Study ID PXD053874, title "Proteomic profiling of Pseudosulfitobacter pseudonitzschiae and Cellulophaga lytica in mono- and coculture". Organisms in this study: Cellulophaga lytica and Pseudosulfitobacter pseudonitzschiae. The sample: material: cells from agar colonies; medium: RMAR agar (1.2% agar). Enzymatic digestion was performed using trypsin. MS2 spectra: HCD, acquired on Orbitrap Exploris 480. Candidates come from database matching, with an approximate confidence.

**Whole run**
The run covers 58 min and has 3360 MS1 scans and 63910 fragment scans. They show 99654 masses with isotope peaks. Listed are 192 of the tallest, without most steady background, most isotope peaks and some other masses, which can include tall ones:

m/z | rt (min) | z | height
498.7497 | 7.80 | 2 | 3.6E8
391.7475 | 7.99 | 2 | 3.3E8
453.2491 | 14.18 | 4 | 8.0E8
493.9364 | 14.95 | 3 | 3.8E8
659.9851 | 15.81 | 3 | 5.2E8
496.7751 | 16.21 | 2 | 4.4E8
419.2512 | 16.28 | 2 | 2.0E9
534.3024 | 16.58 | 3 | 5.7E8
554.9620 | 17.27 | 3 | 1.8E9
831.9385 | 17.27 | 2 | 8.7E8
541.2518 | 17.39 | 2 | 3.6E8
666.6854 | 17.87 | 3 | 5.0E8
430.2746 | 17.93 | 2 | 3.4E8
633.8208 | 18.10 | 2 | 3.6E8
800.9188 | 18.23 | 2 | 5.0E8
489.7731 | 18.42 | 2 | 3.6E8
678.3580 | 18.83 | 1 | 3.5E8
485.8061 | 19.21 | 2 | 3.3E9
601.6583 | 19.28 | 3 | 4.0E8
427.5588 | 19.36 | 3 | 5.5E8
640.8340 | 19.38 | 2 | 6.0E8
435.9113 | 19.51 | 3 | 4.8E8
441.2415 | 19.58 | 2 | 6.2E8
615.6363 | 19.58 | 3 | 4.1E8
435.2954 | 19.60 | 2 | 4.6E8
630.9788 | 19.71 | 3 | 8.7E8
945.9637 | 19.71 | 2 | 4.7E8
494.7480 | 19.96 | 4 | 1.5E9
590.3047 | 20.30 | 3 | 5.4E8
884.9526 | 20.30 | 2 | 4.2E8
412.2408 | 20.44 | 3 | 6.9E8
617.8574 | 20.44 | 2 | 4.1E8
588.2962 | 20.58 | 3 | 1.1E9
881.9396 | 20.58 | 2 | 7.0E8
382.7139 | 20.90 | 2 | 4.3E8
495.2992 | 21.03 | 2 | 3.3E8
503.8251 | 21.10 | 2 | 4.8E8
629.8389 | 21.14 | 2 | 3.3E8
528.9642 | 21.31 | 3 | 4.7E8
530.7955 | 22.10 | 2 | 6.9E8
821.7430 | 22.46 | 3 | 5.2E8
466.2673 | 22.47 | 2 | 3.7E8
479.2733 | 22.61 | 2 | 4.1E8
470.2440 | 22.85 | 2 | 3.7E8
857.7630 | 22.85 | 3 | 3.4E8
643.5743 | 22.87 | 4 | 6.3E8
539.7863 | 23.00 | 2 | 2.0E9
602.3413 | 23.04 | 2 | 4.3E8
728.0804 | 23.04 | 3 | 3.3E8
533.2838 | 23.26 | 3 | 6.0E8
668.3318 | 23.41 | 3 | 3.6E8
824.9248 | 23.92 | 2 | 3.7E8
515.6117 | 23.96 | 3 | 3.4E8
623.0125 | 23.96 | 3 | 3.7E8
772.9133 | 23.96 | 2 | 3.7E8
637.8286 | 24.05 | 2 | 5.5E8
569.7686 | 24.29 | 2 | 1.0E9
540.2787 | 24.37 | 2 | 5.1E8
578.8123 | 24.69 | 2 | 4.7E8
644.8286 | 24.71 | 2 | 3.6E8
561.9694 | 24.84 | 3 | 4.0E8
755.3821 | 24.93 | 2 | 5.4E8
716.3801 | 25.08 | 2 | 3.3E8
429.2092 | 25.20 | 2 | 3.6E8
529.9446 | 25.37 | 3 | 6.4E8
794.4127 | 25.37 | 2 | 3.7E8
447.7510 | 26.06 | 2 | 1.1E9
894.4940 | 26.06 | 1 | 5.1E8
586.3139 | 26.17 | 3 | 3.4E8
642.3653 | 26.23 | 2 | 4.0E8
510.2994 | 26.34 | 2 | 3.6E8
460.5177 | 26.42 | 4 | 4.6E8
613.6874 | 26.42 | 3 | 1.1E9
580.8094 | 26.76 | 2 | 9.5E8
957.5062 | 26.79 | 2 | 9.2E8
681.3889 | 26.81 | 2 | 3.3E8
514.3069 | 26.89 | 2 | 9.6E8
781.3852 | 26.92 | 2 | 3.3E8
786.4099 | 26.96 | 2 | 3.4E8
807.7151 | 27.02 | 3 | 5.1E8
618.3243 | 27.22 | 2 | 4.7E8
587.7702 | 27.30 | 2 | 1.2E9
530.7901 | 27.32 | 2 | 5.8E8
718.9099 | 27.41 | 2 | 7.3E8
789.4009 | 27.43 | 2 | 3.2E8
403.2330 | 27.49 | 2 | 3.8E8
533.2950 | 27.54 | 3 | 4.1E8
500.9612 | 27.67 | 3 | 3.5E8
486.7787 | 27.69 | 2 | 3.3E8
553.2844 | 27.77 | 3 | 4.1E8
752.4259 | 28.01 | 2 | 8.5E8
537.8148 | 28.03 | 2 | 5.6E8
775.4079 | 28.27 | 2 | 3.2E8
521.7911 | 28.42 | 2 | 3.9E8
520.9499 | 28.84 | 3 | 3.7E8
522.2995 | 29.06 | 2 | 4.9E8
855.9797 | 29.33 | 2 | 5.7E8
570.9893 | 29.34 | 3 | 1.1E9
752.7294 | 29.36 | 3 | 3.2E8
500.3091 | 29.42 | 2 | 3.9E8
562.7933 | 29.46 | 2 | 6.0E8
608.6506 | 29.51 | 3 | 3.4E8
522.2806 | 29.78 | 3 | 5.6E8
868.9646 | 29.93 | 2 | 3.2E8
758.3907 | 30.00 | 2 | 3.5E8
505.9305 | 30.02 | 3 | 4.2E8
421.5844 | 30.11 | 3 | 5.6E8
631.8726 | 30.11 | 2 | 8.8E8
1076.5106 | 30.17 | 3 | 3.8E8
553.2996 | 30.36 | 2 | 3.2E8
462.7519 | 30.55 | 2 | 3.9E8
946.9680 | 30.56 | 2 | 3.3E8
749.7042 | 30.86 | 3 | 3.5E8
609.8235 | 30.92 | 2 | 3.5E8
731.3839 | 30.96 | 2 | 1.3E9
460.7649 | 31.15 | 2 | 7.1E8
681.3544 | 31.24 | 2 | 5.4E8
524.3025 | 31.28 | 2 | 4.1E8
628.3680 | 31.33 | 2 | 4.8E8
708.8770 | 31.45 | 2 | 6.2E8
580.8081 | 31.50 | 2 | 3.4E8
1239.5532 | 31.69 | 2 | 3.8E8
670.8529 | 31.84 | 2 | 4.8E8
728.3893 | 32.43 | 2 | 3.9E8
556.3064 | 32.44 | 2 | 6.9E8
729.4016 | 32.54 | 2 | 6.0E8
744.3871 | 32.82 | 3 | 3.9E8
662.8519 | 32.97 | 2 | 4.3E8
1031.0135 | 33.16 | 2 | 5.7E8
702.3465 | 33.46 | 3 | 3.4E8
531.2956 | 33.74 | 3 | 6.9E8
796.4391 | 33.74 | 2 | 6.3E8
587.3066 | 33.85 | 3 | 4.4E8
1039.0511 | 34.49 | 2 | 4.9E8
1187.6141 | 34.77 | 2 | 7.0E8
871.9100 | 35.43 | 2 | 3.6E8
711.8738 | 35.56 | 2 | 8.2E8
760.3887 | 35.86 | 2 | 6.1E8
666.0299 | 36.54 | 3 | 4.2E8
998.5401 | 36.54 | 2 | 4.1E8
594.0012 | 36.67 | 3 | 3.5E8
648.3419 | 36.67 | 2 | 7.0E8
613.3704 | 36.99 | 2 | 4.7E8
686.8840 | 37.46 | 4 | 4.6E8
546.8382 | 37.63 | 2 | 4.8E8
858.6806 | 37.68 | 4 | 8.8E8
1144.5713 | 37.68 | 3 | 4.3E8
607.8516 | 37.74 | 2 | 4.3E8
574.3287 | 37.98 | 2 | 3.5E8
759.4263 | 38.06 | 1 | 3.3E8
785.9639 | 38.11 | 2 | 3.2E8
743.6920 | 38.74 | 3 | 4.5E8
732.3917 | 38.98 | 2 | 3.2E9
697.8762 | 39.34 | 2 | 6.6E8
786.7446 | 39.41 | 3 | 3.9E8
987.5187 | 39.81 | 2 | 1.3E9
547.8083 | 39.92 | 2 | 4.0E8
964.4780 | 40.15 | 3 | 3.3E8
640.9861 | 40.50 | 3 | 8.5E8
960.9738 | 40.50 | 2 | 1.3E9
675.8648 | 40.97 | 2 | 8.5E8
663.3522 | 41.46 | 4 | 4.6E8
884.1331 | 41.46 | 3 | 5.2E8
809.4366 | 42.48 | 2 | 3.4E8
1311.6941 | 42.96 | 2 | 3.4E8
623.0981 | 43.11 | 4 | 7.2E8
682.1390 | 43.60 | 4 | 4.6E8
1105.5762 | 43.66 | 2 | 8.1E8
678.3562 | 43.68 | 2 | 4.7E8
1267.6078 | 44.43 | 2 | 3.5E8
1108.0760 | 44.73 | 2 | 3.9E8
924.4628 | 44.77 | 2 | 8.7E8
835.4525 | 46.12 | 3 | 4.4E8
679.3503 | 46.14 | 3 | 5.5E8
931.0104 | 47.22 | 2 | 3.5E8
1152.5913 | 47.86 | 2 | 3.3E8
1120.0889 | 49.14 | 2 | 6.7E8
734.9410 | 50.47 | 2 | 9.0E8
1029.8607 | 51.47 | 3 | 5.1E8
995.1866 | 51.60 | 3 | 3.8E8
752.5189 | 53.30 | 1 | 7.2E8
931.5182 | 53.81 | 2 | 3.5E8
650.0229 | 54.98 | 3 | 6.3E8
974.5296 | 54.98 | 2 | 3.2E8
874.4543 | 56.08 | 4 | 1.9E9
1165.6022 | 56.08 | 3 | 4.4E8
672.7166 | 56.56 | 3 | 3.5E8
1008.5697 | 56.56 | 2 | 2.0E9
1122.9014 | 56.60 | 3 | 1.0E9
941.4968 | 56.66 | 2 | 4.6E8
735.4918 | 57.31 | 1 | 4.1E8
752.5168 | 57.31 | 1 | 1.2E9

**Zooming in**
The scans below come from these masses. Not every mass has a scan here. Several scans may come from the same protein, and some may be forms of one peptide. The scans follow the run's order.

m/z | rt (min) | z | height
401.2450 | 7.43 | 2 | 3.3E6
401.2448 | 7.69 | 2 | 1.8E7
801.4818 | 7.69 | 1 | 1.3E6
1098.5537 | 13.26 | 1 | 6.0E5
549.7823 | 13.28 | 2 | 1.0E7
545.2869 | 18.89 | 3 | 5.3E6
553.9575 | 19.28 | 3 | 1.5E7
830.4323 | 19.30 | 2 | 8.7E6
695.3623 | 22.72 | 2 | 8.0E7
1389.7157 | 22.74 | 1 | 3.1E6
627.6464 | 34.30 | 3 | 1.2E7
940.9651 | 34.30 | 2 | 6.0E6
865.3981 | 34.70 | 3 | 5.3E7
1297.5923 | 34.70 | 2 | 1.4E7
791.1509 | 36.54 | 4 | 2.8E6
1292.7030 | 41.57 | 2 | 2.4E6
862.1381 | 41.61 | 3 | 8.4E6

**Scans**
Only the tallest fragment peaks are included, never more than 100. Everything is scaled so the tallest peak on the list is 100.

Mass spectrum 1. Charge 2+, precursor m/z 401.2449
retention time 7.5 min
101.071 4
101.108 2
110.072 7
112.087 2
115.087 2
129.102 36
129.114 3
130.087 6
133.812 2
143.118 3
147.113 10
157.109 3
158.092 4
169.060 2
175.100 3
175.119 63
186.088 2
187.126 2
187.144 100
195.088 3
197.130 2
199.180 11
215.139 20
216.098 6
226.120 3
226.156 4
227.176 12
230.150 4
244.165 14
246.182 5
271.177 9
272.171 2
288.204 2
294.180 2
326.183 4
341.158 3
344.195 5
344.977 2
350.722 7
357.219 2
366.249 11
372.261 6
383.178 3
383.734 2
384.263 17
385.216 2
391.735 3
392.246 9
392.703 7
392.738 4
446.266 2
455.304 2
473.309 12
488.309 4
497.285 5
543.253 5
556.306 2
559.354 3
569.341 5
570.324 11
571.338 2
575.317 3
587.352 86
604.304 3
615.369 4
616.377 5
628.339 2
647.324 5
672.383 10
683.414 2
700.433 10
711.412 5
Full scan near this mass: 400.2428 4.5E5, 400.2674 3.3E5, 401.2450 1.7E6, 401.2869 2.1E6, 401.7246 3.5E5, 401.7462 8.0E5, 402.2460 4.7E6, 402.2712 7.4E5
Sequence: TLNTKPK (99%)
Protein: Zinc-dependent metalloprotease (Celly_1656, F0RAS4)
Peak assignments: a2+ at 187.144; y5+ at 587.352; y1-H2O+ at 129.102; b2+ at 215.139; y2+ at 244.165; y4+ at 473.309; y5-NH3+ at 570.324; y6+ at 700.433; y1+ at 147.113; y6++ at 350.722; y1-NH3+ at 130.087; internal-NT at 216.098; y3+ at 372.261; y5-H2O+ at 569.341; internal-NTK at 344.195; internal-TK at 230.150; y2-H2O+ at 226.156; internal-NTK-H2O at 326.183; K immonium at 101.108; y6-NH3+ at 683.414; b2-H2O+ at 197.130; y5++ at 294.180

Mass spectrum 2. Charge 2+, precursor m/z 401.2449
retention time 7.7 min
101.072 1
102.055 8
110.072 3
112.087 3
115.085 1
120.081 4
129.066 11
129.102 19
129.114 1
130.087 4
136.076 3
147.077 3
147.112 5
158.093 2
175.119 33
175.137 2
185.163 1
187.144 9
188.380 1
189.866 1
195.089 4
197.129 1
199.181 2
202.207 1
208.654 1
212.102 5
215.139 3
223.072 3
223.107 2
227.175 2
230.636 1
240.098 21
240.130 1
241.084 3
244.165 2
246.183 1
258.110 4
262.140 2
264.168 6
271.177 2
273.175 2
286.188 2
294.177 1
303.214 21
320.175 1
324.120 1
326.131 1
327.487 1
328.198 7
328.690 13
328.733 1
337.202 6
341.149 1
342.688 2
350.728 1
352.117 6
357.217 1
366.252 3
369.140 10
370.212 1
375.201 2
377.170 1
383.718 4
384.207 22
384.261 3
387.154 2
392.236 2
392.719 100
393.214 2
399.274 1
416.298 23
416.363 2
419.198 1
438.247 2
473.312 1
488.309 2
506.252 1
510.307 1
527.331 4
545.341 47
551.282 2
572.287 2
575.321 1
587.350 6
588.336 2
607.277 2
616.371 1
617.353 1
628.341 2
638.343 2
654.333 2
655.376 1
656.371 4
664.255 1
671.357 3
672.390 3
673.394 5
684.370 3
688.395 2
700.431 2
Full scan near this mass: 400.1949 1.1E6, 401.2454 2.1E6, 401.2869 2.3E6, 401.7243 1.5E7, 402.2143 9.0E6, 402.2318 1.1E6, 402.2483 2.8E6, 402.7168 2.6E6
Same precursor as scan 1 and at about the same time. Recurring here: that scan's b2+, y1+, y2+, y4+, y5+, y5++, y6+ and y6++.
Sequence: TLNTKPK (90%)
Protein: Zinc-dependent metalloprotease (Celly_1656, F0RAS4)
Peak assignments: y1-H2O+ at 129.102; a2+ at 187.144; b6++ at 328.198; y5+ at 587.350; y1+ at 147.112; y1-NH3+ at 130.087; b2+ at 215.139; y2+ at 244.165; b6-NH3+ at 638.343; precursor-H2O++ at 392.236; y6+ at 700.431; b6+ at 655.376; y4+ at 473.312; y5++ at 294.177; y6++ at 350.728; b2-H2O+ at 197.129

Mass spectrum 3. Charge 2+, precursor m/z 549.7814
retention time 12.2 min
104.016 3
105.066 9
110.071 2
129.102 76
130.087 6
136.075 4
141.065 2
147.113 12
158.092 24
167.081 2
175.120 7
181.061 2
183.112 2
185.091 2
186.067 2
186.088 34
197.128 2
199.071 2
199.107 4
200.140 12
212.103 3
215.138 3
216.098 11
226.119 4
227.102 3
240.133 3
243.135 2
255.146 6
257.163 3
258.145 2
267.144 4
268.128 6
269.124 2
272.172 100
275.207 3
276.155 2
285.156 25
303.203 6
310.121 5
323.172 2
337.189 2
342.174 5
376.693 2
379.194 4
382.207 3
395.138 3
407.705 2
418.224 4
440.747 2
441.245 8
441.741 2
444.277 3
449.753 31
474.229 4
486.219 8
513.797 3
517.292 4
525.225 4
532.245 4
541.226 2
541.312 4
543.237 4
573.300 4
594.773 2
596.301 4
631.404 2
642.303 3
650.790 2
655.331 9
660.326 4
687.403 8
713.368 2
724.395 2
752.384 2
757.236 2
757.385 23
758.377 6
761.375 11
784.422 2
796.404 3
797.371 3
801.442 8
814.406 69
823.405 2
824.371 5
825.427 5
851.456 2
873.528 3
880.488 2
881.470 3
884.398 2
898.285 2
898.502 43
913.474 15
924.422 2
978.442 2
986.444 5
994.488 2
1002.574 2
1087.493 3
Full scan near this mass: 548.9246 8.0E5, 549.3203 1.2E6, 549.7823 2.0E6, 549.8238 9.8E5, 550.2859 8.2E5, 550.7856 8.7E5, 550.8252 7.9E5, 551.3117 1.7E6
Sequence: NAVGPSVSDPR (99%)
Protein: Zinc-dependent metalloprotease (Celly_1656, F0RAS4)
Peak assignments: y2+ at 272.172; y8+ at 814.406; b2+ at 186.088; b3+ at 285.156; a2+ at 158.092; y7+ at 757.385; y9+ at 913.474; internal-PSVSD at 486.219; y1+ at 175.120; b3-NH3+ at 268.128; y2-NH3+ at 255.146; b4+ at 342.174; y6+ at 660.326; y5+ at 573.300; y7++ at 379.194; y4+ at 474.229; b3-H2O+ at 267.144; y8-NH3+ at 797.371; a3+ at 257.163; y8-H2O+ at 796.404; internal-PS at 185.091; y8++ at 407.705; internal-PS-H2O at 167.081

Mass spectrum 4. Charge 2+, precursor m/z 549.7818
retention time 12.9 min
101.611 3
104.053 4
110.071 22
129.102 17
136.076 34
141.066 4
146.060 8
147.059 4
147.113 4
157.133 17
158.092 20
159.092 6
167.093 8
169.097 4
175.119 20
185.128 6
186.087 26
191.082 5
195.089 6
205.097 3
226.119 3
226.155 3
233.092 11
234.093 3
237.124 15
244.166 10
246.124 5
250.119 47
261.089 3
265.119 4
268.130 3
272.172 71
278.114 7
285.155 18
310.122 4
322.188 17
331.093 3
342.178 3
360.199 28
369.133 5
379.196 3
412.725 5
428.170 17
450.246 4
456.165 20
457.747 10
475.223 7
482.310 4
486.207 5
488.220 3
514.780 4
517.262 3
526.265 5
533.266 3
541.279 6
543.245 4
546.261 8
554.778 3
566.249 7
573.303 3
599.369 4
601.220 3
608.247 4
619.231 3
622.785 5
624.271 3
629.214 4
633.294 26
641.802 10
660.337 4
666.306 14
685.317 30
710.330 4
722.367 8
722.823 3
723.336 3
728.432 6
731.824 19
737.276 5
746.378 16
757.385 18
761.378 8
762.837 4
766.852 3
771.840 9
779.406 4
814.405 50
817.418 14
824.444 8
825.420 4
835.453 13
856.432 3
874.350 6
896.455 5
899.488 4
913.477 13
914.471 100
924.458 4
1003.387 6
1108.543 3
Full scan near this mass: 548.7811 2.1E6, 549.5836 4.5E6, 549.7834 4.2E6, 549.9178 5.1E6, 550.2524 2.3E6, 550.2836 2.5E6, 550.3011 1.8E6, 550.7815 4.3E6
The same precursor as scan 3. Shared peaks include that scan's y1+, y2+, y5+, y6+, y7+, y7++, y8+ and y9+.
Sequence: NAVGPSVSDPR (99%)
Protein: Zinc-dependent metalloprotease (Celly_1656, F0RAS4)
Peak assignments: y2+ at 272.172; y8+ at 814.405; b2+ at 186.087; y1+ at 175.119; a2+ at 158.092; y7+ at 757.385; b3+ at 285.155; y9+ at 913.477; b6+ at 526.265; y9-NH3+ at 896.455; y6+ at 660.337; y5+ at 573.303; b3-NH3+ at 268.130; b4+ at 342.178; y7++ at 379.196

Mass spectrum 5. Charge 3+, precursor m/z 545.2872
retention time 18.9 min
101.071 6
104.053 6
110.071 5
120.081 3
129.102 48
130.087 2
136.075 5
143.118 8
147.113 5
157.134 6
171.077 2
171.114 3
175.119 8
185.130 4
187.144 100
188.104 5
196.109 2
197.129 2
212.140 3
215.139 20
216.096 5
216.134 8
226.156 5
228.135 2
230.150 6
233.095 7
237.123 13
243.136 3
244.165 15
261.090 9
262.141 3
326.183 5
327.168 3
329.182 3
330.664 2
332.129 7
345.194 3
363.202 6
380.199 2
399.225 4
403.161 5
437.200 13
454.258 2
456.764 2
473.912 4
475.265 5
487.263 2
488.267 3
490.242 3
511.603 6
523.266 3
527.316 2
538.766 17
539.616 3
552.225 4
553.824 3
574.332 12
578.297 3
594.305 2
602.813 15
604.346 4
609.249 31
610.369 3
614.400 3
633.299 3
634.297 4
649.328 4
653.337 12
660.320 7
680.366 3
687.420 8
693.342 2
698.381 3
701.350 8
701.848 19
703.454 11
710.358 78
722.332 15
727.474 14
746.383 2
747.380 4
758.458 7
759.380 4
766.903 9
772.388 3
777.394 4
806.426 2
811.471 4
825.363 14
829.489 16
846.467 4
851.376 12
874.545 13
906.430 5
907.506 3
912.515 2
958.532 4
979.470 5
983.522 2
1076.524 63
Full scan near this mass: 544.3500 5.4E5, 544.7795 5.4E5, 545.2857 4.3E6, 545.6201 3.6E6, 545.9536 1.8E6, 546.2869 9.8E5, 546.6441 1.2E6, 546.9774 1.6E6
Compared with scan 1, the neutral mass is about 832.36 Da heavier. Shared peaks include that scan's b2+. Moved by the same mass, divided by the ion's charge: scan 1's y1+ to 979.470 (y8+ here), y2+ to 1076.524 (y9+ here), y5++ to 710.358 (y12++ here), y6++ to 766.903 (y13++ here).
Sequence: TLNTKPKEIGDMMR (99%)
Protein: Zinc-dependent metalloprotease (Celly_1656, F0RAS4)
Peak assignments: a2+ at 187.144; y12++ at 710.358; y9+ at 1076.524; y5+ at 609.249; b2+ at 215.139; y12-NH3++ at 701.848; y9++ at 538.766; y6+ at 722.332; y10++ at 602.813; y3+ at 437.200; y11++ at 653.337; y7+ at 851.376; y13++ at 766.903; internal-IG-CO at 143.118; y1+ at 175.119; y12-H2O++ at 701.350; y13+++ at 511.603; internal-TK at 230.150; M immonium at 104.053; internal-KP at 226.156; internal-NT at 216.096; internal-NT-CO at 188.104; y8+ at 979.470; y4+ at 552.225; y12+++ at 473.912; b3+ at 329.182; internal-EI at 243.136; internal-IG at 171.114; y8++ at 490.242; internal-TK-H2O at 212.140; internal-LN at 228.135; b2-H2O+ at 197.129; b8+ at 912.515; b8++ at 456.764; y10-NH3++ at 594.305

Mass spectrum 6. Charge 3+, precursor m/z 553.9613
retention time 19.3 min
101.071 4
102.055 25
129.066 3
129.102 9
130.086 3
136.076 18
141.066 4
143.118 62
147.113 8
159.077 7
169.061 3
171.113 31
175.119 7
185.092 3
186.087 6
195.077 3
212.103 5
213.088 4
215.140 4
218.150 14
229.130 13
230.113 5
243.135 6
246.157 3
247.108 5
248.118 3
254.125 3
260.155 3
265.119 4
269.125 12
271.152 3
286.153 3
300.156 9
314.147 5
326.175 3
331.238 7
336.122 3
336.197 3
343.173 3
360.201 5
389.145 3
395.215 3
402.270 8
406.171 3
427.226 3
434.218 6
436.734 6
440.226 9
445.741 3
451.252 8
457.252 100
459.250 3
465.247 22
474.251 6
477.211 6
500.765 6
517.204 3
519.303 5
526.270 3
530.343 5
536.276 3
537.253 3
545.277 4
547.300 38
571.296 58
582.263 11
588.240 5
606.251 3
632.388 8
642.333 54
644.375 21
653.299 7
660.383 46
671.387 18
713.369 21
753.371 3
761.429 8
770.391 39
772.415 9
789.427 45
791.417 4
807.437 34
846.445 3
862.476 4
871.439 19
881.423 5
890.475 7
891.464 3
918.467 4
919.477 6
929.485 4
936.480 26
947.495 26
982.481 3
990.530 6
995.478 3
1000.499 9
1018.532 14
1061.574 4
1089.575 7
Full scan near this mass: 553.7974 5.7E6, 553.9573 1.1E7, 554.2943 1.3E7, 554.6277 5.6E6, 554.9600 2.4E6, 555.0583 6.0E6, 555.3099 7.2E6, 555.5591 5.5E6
Sequence: NRYLLETGAANPNAR (90%)
Protein: Zinc-dependent metalloprotease (Celly_1656, F0RAS4)
Peak assignments: y4+ at 457.252; y5+ at 571.296; y6+ at 642.333; b5+ at 660.383; b6+ at 789.427; y8+ at 770.391; b4+ at 547.300; b8+ at 947.495; E immonium at 102.055; b8-H2O++ at 465.247; y7+ at 713.369; y9+ at 871.439; Y immonium at 136.076; b9+ at 1018.532; y4++ at 229.130; y4-NH3+ at 440.226; a6+ at 761.429; a5+ at 632.388; y1+ at 175.119; internal-TG at 159.077; b10+ at 1089.575; b7+ at 890.475; b9-H2O++ at 500.765; b3+ at 434.218; b8++ at 474.251; internal-AN at 186.087; internal-LE at 243.135; b7-H2O++ at 436.734; a4+ at 519.303; internal-GAAN at 314.147; internal-TGA at 230.113; internal-NP at 212.103; y3+ at 360.201; internal-LE-CO at 215.140; b8-H2O+ at 929.485; a10+ at 1061.574; a7+ at 862.476; internal-GA-CO at 101.071; internal-TG-H2O at 141.066; internal-GA at 129.066; y2+ at 246.157; b7++ at 445.741; b2+ at 271.152; y5++ at 286.153; y3-NH3+ at 343.173; b2-NH3+ at 254.125; y10-H2O+ at 982.481; b6++ at 395.215; y8-NH3+ at 753.371
Another precursor seems to contribute: GLEYNQAIAK/2 at m/z 553.80, with y1+ at 147.113; b2+ at 171.113; y2+ at 218.150; b3+ at 300.156; y4+ at 402.270; y6+ at 644.375; y7+ at 807.437; y8+ at 936.480

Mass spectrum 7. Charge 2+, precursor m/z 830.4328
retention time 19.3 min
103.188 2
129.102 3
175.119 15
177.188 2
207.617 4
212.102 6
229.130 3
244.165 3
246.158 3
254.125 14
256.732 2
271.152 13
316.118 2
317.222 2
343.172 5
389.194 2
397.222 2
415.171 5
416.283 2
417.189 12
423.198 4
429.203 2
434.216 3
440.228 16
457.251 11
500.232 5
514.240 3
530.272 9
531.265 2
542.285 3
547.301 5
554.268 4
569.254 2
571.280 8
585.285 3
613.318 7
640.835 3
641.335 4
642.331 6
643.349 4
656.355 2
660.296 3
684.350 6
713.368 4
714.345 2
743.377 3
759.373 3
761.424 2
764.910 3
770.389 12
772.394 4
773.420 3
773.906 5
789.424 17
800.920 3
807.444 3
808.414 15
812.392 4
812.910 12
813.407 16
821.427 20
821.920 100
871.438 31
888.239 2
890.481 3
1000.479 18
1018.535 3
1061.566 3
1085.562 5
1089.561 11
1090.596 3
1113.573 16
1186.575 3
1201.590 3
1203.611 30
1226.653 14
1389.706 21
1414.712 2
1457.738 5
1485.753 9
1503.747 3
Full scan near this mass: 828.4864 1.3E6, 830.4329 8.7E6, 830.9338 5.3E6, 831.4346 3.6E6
Same neutral mass as scan 6, in a different charge state and at about the same time. The peaks in common include that scan's b10+, y1+, y2+, y4+, y6+, y7+, y8+ and y9+.
Sequence: NRYLLETGAANPNAR (99%)
Protein: Zinc-dependent metalloprotease (Celly_1656, F0RAS4)
Peak assignments: precursor-NH3++ at 821.920; y9+ at 871.438; b11+ at 1203.611; y13+ at 1389.706; precursor-H2O++ at 821.427; y10+ at 1000.479; b6+ at 789.424; y11+ at 1113.573; y4-NH3+ at 440.228; y1+ at 175.119; y12+ at 1226.653; b2-NH3+ at 254.125; b2+ at 271.152; b3-NH3+ at 417.189; y8+ at 770.389; y4+ at 457.251; b10+ at 1089.561; b14+ at 1485.753; b4-NH3+ at 530.272; y6+ at 642.331; internal-NP at 212.102; y3-NH3+ at 343.172; b4+ at 547.301; y5-NH3+ at 554.268; b6-NH3+ at 772.394; y7+ at 713.368; b5-NH3+ at 643.349; b7+ at 890.481; y2+ at 246.158; b9+ at 1018.535; b11-NH3+ at 1186.575; y14++ at 773.420; b14++ at 743.377; b3+ at 434.216; y2-NH3+ at 229.130; b13+ at 1414.712

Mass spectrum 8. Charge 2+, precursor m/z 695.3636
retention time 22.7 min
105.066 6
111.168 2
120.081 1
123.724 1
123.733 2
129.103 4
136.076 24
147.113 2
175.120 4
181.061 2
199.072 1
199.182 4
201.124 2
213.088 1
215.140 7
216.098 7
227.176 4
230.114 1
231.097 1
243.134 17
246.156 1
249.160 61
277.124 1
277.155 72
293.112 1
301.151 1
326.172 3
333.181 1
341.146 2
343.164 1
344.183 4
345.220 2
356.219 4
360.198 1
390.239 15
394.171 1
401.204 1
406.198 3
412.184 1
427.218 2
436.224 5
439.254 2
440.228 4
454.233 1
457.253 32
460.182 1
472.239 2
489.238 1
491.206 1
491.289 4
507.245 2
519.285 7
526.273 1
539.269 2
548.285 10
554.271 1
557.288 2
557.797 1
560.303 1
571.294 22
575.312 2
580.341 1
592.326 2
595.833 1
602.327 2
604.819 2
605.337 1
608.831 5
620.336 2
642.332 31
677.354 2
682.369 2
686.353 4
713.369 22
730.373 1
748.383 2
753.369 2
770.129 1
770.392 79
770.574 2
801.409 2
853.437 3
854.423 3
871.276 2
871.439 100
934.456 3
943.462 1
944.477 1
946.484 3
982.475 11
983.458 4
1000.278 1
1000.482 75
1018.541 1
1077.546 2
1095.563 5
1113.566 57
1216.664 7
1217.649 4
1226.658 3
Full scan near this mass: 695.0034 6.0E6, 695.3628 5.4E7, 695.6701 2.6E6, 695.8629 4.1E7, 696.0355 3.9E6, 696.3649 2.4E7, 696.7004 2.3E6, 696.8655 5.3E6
Compared with scan 7, the neutral mass is about 270.14 Da lighter. Recurring here: scan 7's y4+, y6+, y7+, y8+, y9+, y10+, y11+ and y12+. Shifted by that mass: scan 7's b4+ to 277.155 (b2+ here), b6+ to 519.285 (b4+ here), b7+ to 620.336 (b5+ here), b9+ to 748.383 (b7+ here).
Sequence: YLLETGAANPNAR (99%)
Protein: Zinc-dependent metalloprotease (Celly_1656, F0RAS4)
Peak assignments: y9+ at 871.439; y8+ at 770.392; y10+ at 1000.482; b2+ at 277.155; a2+ at 249.160; y11+ at 1113.566; y4+ at 457.253; y6+ at 642.332; Y immonium at 136.076; y5+ at 571.294; y7+ at 713.369; internal-LE at 243.134; b3+ at 390.239; y10-H2O+ at 982.475; y11-H2O++ at 548.285; b4+ at 519.285; internal-LE-CO at 215.140; y9++ at 436.224; y11-H2O+ at 1095.563; y10-NH3+ at 983.458; internal-LET at 344.183; y4-NH3+ at 440.228; internal-LL at 227.176; a4+ at 491.289; precursor-H2O++ at 686.353; internal-LL-CO at 199.182; y1+ at 175.120; internal-LLE at 356.219; internal-LET-H2O at 326.172; y9-H2O+ at 853.437; y12+ at 1226.658; y9-H2O++ at 427.218; b5+ at 620.336; y11++ at 557.288; y8-NH3+ at 753.369; b6+ at 677.354; b7+ at 748.383; y12-H2O++ at 604.819; b8-H2O+ at 801.409; b7-H2O+ at 730.373; y3+ at 360.198; internal-TGA at 230.114; internal-ET at 231.097; y5-NH3+ at 554.271; internal-ET-H2O at 213.088; internal-LETG at 401.204; internal-TGAA at 301.151; y2+ at 246.156

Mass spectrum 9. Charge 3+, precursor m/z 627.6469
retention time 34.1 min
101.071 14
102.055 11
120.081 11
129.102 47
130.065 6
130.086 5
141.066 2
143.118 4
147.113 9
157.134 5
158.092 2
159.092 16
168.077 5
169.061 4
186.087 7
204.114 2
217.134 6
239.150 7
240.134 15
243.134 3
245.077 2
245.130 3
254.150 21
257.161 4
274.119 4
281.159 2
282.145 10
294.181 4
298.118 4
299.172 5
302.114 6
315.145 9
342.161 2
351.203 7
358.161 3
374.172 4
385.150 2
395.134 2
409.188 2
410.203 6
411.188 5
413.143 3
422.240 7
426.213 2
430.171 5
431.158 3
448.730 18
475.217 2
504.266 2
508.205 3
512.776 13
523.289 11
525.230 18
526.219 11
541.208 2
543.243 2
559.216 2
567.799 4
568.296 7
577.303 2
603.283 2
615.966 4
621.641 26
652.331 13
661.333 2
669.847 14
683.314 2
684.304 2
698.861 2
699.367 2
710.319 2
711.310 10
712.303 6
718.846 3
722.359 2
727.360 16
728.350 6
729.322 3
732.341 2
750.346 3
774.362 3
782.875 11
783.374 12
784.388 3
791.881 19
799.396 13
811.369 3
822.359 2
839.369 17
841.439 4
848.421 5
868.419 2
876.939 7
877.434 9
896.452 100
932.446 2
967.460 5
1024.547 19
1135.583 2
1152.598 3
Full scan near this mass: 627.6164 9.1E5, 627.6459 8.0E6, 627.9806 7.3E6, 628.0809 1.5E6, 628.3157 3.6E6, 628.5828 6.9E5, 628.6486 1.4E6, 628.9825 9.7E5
Sequence: QGIEDWQKPFETAGFK (99%)
Protein: Zinc-dependent metalloprotease (Celly_1656, F0RAS4)
Peak assignments: y8+ at 896.452; y1-H2O+ at 129.102; precursor-H2O+++ at 621.641; y9+ at 1024.547; y13++ at 791.881; b5-H2O+ at 525.230; y8++ at 448.730; b7-H2O+ at 839.369; W immonium at 159.092; y12++ at 727.360; y11++ at 669.847; a1+ at 101.071; y7+ at 799.396; y6+ at 652.331; y9++ at 512.776; y13-NH3++ at 783.374; E immonium at 102.055; b5-NH3+ at 526.219; F immonium at 120.081; y5+ at 523.289; y13-H2O++ at 782.875; b6-H2O+ at 711.310; b3-NH3+ at 282.145; y1+ at 147.113; y15++ isotope at 877.434; internal-WQ at 315.145; b2+ at 186.087; y3+ at 351.203; y4+ at 422.240; y10-NH3++ at 568.296; y15++ at 876.939; internal-PF-CO at 217.134; b4-H2O+ at 410.203; internal-DW at 302.114; internal-DWQ at 430.171; b8-H2O+ at 967.460; y14++ at 848.421; b2-H2O+ at 168.077; y1-NH3+ at 130.086; b4-NH3+ at 411.188; b3+ at 299.172; y10-H2O++ at 567.799; b2-NH3+ at 169.061; internal-PFE at 374.172; internal-DW-CO at 274.119; y2+ at 294.181; internal-QK at 257.161; internal-IE at 243.134; internal-EDW-H2O at 413.143; y12-NH3++ at 718.846; internal-PF at 245.130; y10+ at 1152.598; b6+ at 729.322; internal-EDW at 431.158; internal-IED at 358.161; internal-PFET at 475.217; internal-EDWQ at 559.216; y15-NH3++ at 868.419; y9-NH3++ at 504.266; internal-ED at 245.077; y11-NH3++ at 661.333; b3-H2O+ at 281.159; y10-NH3+ at 1135.583; a2+ at 158.092; b5+ at 543.243

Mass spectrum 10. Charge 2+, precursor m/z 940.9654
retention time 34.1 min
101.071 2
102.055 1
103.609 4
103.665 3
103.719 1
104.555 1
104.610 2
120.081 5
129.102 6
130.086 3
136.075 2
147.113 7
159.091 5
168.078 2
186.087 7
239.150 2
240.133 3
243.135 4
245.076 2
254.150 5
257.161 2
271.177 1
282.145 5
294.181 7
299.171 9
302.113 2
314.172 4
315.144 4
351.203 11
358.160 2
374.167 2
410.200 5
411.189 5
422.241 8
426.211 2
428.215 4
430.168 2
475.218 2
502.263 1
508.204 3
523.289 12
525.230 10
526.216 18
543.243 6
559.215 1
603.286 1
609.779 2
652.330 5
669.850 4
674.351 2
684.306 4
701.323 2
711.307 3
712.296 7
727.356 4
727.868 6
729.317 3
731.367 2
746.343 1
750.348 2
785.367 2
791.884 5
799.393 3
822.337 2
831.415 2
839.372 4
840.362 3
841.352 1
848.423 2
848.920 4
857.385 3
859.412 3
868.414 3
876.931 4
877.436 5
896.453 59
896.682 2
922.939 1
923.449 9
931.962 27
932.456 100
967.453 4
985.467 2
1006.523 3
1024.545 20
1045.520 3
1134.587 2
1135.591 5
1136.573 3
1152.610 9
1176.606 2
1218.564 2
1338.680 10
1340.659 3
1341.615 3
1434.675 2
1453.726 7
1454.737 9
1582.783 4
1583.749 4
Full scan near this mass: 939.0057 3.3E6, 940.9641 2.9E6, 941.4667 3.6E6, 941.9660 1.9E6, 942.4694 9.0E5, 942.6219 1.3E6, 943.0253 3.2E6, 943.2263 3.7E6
The same neutral mass as scan 9, in a different charge state and at about the same time. Recurring here: that scan's y8+, y9+, y10+, y11++, y12++, y13++, y14++ and y15++.
Sequence: QGIEDWQKPFETAGFK (99%)
Protein: Zinc-dependent metalloprotease (Celly_1656, F0RAS4)
Peak assignments: precursor-NH3++ at 932.456; y8+ at 896.453; precursor-H2O++ at 931.962; y9+ at 1024.545; b5-NH3+ at 526.216; y5+ at 523.289; y3+ at 351.203; b5-H2O+ at 525.230; y11+ at 1338.680; b3+ at 299.171; y12+ isotope at 1454.737; y10+ at 1152.610; y4+ at 422.241; y12+ at 1453.726; b6-NH3+ at 712.296; b2+ at 186.087; y2+ at 294.181; y1+ at 147.113; y1-H2O+ at 129.102; b5+ at 543.243; F immonium at 120.081; y6+ at 652.330; y10-NH3+ at 1135.591; W immonium at 159.091; b4-NH3+ at 411.189; b3-NH3+ at 282.145; b4-H2O+ at 410.200; y15++ isotope at 877.436; y13++ at 791.884; y11++ at 669.850; y12++ at 727.356; b8-H2O+ at 967.453; b7-H2O+ at 839.372; b4+ at 428.215; internal-WQ at 315.144; internal-IE at 243.135; y15++ at 876.931; b7+ at 857.385; b7-NH3+ at 840.362; b6+ at 729.317; b6-H2O+ at 711.307; b15-NH3++ at 859.412; y9-H2O+ at 1006.523; y1-NH3+ at 130.086; y7+ at 799.393; y15-NH3++ at 868.414; b11-NH3+ at 1341.615; b8+ at 985.467; internal-ED at 245.076; internal-QK at 257.161; internal-DW at 302.113; a6+ at 701.323; internal-PFET at 475.218; internal-IED at 358.160; y10-H2O+ at 1134.587; b14-H2O++ at 785.367; b2-H2O+ at 168.078; y14++ at 848.423; a1+ at 101.071; a3+ at 271.177; internal-EDWQ at 559.215; E immonium at 102.055; internal-KPFE at 502.263

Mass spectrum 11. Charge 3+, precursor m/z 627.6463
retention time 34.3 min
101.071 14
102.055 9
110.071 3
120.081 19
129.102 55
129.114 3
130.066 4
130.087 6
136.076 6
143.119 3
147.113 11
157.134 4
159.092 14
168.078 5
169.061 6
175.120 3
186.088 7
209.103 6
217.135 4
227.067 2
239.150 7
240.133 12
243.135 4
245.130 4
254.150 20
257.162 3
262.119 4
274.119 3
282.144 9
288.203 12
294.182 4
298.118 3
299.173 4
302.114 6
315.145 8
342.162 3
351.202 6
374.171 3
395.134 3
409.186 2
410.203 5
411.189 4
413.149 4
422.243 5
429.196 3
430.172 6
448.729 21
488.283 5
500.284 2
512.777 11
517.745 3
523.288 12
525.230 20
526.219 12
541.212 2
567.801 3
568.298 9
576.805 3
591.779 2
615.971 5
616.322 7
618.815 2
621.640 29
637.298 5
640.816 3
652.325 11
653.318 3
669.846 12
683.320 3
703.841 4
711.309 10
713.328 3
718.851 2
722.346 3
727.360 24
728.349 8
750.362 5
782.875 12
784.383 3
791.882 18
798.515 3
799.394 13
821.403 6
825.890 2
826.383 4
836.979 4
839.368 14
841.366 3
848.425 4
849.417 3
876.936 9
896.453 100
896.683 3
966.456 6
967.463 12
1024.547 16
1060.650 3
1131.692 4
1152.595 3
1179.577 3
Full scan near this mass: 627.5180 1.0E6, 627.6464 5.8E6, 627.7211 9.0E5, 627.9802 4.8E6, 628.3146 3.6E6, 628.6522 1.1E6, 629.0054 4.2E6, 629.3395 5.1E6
The same neutral mass as scan 10, at another charge and at about the same time. Shared peaks include scan 10's y8+, y9+, y10+, y11++, y12++, y13++, y14++ and y15++.
Sequence: QGIEDWQKPFETAGFK (99%)
Protein: Zinc-dependent metalloprotease (Celly_1656, F0RAS4)
Peak assignments: y8+ at 896.453; y1-H2O+ at 129.102; precursor-H2O+++ at 621.640; y12++ at 727.360; y8++ at 448.729; b5-H2O+ at 525.230; F immonium at 120.081; y13++ at 791.882; y9+ at 1024.547; W immonium at 159.092; a1+ at 101.071; b7-H2O+ at 839.368; y7+ at 799.394; b5-NH3+ at 526.219; y11++ at 669.846; b8-H2O+ at 967.463; y5+ at 523.288; y13-H2O++ at 782.875; y1+ at 147.113; y6+ at 652.325; y9++ at 512.777; b6-H2O+ at 711.309; b3-NH3+ at 282.144; y15++ at 876.936; y10-NH3++ at 568.298; E immonium at 102.055; internal-WQ at 315.145; b2+ at 186.088; y1-NH3+ at 130.087; y3+ at 351.202; internal-DWQ at 430.172; b2-NH3+ at 169.061; internal-DW at 302.114; b4-H2O+ at 410.203; y4+ at 422.243; b2-H2O+ at 168.078; y2+ at 294.182; b3+ at 299.173; internal-PF at 245.130; internal-PF-CO at 217.135; b4-NH3+ at 411.189; y14++ at 848.425; internal-IE at 243.135; internal-QK at 257.162; internal-DW-CO at 274.119; y10-H2O++ at 567.801; y10+ at 1152.595; internal-PFE at 374.171; y10++ at 576.805; y12-NH3++ at 718.851

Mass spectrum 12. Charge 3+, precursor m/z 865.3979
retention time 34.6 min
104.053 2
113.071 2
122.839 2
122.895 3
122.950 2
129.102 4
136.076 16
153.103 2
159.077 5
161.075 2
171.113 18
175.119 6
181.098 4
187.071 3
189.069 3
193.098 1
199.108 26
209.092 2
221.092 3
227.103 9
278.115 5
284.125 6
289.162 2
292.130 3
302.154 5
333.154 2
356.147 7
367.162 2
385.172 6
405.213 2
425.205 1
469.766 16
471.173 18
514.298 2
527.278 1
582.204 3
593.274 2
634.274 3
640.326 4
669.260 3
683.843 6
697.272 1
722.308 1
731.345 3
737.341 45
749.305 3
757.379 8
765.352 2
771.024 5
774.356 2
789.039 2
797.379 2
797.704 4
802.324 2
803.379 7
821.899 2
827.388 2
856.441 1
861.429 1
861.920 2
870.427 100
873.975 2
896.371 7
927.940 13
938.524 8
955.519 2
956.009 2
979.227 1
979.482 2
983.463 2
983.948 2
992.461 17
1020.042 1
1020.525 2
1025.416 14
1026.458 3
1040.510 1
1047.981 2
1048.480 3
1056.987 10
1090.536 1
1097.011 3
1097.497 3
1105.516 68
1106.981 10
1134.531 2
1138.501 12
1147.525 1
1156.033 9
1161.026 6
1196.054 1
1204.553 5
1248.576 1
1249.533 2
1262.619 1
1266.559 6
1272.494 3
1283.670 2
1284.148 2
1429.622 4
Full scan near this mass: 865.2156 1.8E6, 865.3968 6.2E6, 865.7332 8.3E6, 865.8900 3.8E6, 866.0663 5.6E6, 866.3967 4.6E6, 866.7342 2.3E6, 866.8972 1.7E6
Sequence: DAPTPEEDPEFSPEDIRYSMIR (99%)
Protein: Zinc-dependent metalloprotease (Celly_1656, F0RAS4)
Peak assignments: y14++ at 870.427; y18++ at 1105.516; internal-PT at 199.108; internal-PEED at 471.173; internal-PT-CO at 171.113; y16++ at 992.461; y7++ at 469.766; Y immonium at 136.076; y15++ at 927.940; y17++ at 1056.987; internal-PE at 227.103; y19++ at 1156.033; y7+ at 938.524; y12++ at 757.379; y20+++ at 803.379; internal-PEE at 356.147; b3+ at 284.125; y1+ at 175.119; y11++ at 683.843; b4+ at 385.172; a2+ at 159.077; y19+++ at 771.024; y20++ at 1204.553; internal-PT-H2O at 181.098; y10++ at 640.326; b2+ at 187.071; y17-H2O++ isotope at 1048.480; y16-H2O++ at 983.463; y14-NH3++ at 861.920; M immonium at 104.053; y16-NH3++ at 983.948; internal-PE-H2O at 209.092; y13++ at 821.899; y17-H2O++ at 1047.981; b4-H2O+ at 367.162; y10-NH3+ at 1262.619; y8++ at 527.278; internal-PEEDPE at 697.272; y19-NH3++ at 1147.525; internal-PTPE at 425.205; y20-NH3++ at 1196.054
Another precursor seems to contribute: GMIYQIEFDTEDNR/2 at m/z 865.89, with b2+ at 189.069; y2+ at 289.162; b3+ at 302.154; b5+ at 593.274; y6+ at 749.305; y7+ at 896.371; y8+ at 1025.416; b9+ at 1097.497; y9+ at 1138.501; y10+ at 1266.559; y11+ at 1429.622

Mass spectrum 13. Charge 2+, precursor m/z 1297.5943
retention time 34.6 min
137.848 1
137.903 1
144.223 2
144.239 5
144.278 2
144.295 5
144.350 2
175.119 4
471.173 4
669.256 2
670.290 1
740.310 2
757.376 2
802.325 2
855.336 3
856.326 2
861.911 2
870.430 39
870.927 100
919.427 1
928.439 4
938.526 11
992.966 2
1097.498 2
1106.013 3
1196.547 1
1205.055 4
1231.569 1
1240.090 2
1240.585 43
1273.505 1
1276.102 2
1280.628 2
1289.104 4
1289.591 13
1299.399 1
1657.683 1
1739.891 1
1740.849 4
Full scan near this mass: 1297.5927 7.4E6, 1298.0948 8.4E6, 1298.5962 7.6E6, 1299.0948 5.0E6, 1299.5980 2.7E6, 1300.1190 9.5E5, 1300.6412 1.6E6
The same neutral mass as scan 12, in a different charge state and at about the same time. Recurring here: that scan's y1+, y7+, y12++ and y14++.
Sequence: DAPTPEEDPEFSPEDIRYSMIR (90%)
Protein: Zinc-dependent metalloprotease (Celly_1656, F0RAS4)
Peak assignments: y14++ at 870.430; y7+ at 938.526; y1+ at 175.119; internal-PEED at 471.173; b8+ at 855.336; b7+ at 740.310; y14-NH3++ at 861.911; y21++ at 1240.090; y12++ at 757.376; y15-NH3++ at 919.427; y21-NH3++ at 1231.569

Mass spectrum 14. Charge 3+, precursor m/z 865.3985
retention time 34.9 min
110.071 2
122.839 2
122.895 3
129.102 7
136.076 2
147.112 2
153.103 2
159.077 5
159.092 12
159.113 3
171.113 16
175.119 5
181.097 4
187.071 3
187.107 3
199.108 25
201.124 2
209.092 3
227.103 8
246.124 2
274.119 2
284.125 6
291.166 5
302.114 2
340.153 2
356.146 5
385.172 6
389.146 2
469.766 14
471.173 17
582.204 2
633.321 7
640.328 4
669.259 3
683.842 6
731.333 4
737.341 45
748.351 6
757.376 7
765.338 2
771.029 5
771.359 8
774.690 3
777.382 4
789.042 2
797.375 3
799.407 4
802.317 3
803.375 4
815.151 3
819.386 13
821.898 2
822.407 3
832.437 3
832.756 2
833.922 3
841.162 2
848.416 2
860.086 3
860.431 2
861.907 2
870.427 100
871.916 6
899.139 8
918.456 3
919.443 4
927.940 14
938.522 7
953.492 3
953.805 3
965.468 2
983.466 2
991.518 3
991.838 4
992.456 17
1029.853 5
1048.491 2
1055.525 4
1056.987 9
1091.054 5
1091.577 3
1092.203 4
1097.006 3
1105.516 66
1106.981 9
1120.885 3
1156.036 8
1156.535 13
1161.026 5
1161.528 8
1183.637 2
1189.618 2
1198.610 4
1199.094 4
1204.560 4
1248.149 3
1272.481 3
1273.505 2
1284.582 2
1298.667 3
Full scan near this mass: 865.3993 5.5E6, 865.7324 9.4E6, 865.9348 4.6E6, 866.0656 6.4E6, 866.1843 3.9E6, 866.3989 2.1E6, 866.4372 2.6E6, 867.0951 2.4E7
Same neutral mass as scan 13, in a different charge state and at about the same time. The peaks in common include scan 13's y1+, y7+, y12++ and y14++.
Sequence: DAPTPEEDPEFSPEDIRYSMIR (99%)
Protein: Zinc-dependent metalloprotease (Celly_1656, F0RAS4)
Peak assignments: y14++ at 870.427; y18++ at 1105.516; internal-PT at 199.108; y16++ at 992.456; internal-PEED at 471.173; internal-PT-CO at 171.113; y7++ at 469.766; y15++ at 927.940; y19++ isotope at 1156.535; y17++ at 1056.987; internal-PE at 227.103; y19+++ isotope at 771.359; y19++ at 1156.036; y7+ at 938.522; y12++ at 757.376; y11++ at 683.842; b3+ at 284.125; b4+ at 385.172; internal-PEE at 356.146; y19+++ at 771.029; a2+ at 159.077; y1+ at 175.119; internal-PT-H2O at 181.097; y20+++ at 803.375; y20++ at 1204.560; y10++ at 640.328; y18-NH3++ at 1097.006; b2+ at 187.071; y13++ isotope at 822.407; internal-PE-H2O at 209.092; y14-NH3++ at 861.907; y13++ at 821.898; Y immonium at 136.076; y16-H2O++ at 983.466

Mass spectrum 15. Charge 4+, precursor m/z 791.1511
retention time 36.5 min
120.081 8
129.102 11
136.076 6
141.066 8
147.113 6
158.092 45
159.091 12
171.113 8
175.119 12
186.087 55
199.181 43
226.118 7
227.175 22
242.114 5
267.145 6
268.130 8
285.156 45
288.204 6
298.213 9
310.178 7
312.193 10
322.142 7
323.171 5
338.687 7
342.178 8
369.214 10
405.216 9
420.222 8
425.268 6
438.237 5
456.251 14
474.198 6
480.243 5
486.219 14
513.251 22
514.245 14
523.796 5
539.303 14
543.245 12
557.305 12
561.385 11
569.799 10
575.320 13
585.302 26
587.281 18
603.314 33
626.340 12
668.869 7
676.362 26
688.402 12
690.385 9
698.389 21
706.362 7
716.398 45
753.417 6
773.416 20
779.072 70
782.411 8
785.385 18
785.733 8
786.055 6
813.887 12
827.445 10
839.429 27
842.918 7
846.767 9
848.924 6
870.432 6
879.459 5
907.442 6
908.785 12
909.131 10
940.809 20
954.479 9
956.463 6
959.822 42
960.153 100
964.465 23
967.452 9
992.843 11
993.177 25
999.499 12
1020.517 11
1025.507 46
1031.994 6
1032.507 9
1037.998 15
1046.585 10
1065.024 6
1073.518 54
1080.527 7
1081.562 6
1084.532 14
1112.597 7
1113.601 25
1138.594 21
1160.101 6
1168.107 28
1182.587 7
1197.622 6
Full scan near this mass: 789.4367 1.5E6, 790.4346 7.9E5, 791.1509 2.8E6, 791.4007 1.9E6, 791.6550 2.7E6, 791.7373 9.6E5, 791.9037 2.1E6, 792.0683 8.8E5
Compared with scan 4, the neutral mass is about 2063.03 Da heavier. The peaks in common include that scan's b2+, b3+, b4+ and y1+.
Sequence: NAVGPSVSDPRSGEIIESDIIWYHNHLR (99%)
Protein: Zinc-dependent metalloprotease (Celly_1656, F0RAS4)
Peak assignments: y25+++ isotope at 960.153; y19+++ at 779.072; b2+ at 186.087; y7+ at 1025.507; b3+ at 285.156; a2+ at 158.092; y25+++ at 959.822; y19++ at 1168.107; y6+ at 839.429; y5+ at 676.362; y26+++ isotope at 993.177; y7++ at 513.251; y8+ at 1138.594; y24+++ at 940.809; internal-PSVSD at 486.219; y4+ at 539.303; W immonium at 159.091; y1+ at 175.119; y9++ at 626.340; y26+++ at 992.843; y8++ at 569.799; y17-H2O++ at 1032.507; b4+ at 342.178; y6++ at 420.222; b3-NH3+ at 268.130; b11+ at 1080.527; y5++ at 338.687; b3-H2O+ at 267.145; y2+ at 288.204; y3+ at 425.268; Y immonium at 136.076; y22+++ at 879.459; internal-GPS at 242.114

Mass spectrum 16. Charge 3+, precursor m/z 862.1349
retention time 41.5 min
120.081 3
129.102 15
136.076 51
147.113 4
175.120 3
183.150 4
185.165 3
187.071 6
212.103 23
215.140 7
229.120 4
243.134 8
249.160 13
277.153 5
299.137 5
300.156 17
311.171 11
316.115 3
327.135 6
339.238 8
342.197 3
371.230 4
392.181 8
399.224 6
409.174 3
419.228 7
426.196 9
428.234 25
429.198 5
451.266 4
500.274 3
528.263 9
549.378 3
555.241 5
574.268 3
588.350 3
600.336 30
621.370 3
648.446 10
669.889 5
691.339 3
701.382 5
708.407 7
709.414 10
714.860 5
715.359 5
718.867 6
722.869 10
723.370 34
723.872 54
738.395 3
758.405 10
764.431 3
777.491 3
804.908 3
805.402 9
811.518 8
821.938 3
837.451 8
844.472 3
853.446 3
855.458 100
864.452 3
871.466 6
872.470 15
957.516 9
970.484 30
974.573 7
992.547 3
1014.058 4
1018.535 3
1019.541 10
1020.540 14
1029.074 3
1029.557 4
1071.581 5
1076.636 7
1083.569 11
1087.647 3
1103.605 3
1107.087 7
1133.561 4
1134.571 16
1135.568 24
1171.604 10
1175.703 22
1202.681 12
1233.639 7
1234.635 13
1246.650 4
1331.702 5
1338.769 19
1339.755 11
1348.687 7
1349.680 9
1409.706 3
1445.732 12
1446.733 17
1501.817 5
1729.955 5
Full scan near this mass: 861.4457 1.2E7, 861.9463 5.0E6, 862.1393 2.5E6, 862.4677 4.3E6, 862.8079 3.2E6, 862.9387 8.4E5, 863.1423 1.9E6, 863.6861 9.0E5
Sequence: GELVEPIKPIVYYLDPGTPENLK (99%)
Protein: Zinc-dependent metalloprotease (Celly_1656, F0RAS4)
Peak assignments: y8+ at 855.458; Y immonium at 136.076; y9+ at 970.484; y5+ at 600.336; y8++ at 428.234; b11+ at 1175.703; b12+ at 1338.769; b3+ at 300.156; y1-H2O+ at 129.102; internal-YL-CO at 249.160; y10+ at 1083.569; internal-PIKPIV at 648.446; y7+ at 758.405; b5+ at 528.263; internal-EL at 243.134; internal-YLD at 392.181; y8-H2O+ at 837.451; internal-PIK at 339.238; internal-EL-CO at 215.140; b10+ at 1076.636; y8-H2O++ at 419.228; b4+ at 399.224; internal-YY at 327.135; b2+ at 187.071; internal-YY-CO at 299.137; internal-YL at 277.153; b12++ at 669.889; b15+ at 1729.955; b13+ at 1501.817; y6+ at 701.382; internal-VE at 229.120; a4+ at 371.230; y1+ at 147.113; y18++ at 1029.074; b7+ at 738.395; a5+ at 500.274; b11++ at 588.350; y12+ at 1409.706; internal-PIKPI at 549.378

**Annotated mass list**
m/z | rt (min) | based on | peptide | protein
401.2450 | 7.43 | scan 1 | TLNTKPK | Zinc-dependent metalloprotease (F0RAS4)
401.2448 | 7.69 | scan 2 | TLNTKPK | Zinc-dependent metalloprotease (F0RAS4)
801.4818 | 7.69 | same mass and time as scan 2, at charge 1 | TLNTKPK | Zinc-dependent metalloprotease (F0RAS4)
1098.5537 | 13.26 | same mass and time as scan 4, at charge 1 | NAVGPSVSDPR | Zinc-dependent metalloprotease (F0RAS4)
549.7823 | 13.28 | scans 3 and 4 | NAVGPSVSDPR | Zinc-dependent metalloprotease (F0RAS4)
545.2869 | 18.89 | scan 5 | TLNTKPKEIGDMMR | Zinc-dependent metalloprotease (F0RAS4)
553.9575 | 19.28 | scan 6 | NRYLLETGAANPNAR | Zinc-dependent metalloprotease (F0RAS4)
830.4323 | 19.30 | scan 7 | NRYLLETGAANPNAR | Zinc-dependent metalloprotease (F0RAS4)
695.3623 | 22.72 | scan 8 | YLLETGAANPNAR | Zinc-dependent metalloprotease (F0RAS4)
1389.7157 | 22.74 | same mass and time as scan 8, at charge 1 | YLLETGAANPNAR | Zinc-dependent metalloprotease (F0RAS4)
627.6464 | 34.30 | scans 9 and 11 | QGIEDWQKPFETAGFK | Zinc-dependent metalloprotease (F0RAS4)
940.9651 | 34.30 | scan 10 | QGIEDWQKPFETAGFK | Zinc-dependent metalloprotease (F0RAS4)
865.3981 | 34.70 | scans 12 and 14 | DAPTPEEDPEFSPEDIRYSMIR | Zinc-dependent metalloprotease (F0RAS4)
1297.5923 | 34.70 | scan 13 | DAPTPEEDPEFSPEDIRYSMIR | Zinc-dependent metalloprotease (F0RAS4)
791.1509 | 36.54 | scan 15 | NAVGPSVSDPRSGEIIESDIIWYHNHLR | Zinc-dependent metalloprotease (F0RAS4)
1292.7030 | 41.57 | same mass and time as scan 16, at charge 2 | GELVEPIKPIVYYLDPGTPENLK | Zinc-dependent metalloprotease (F0RAS4)
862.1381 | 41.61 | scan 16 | GELVEPIKPIVYYLDPGTPENLK | Zinc-dependent metalloprotease (F0RAS4)

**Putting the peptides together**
- Scans 1, 2, 3, 4, 5, 6, 7, 8, 9, 10, 11, 12, 13, 14, 15 and 16: 9 peptides of Zinc-dependent metalloprotease (Celly_1656, F0RAS4). These scans cover residues 303-325, 330-345, 352-373, 381-408 and 412-440 of its 818 residues.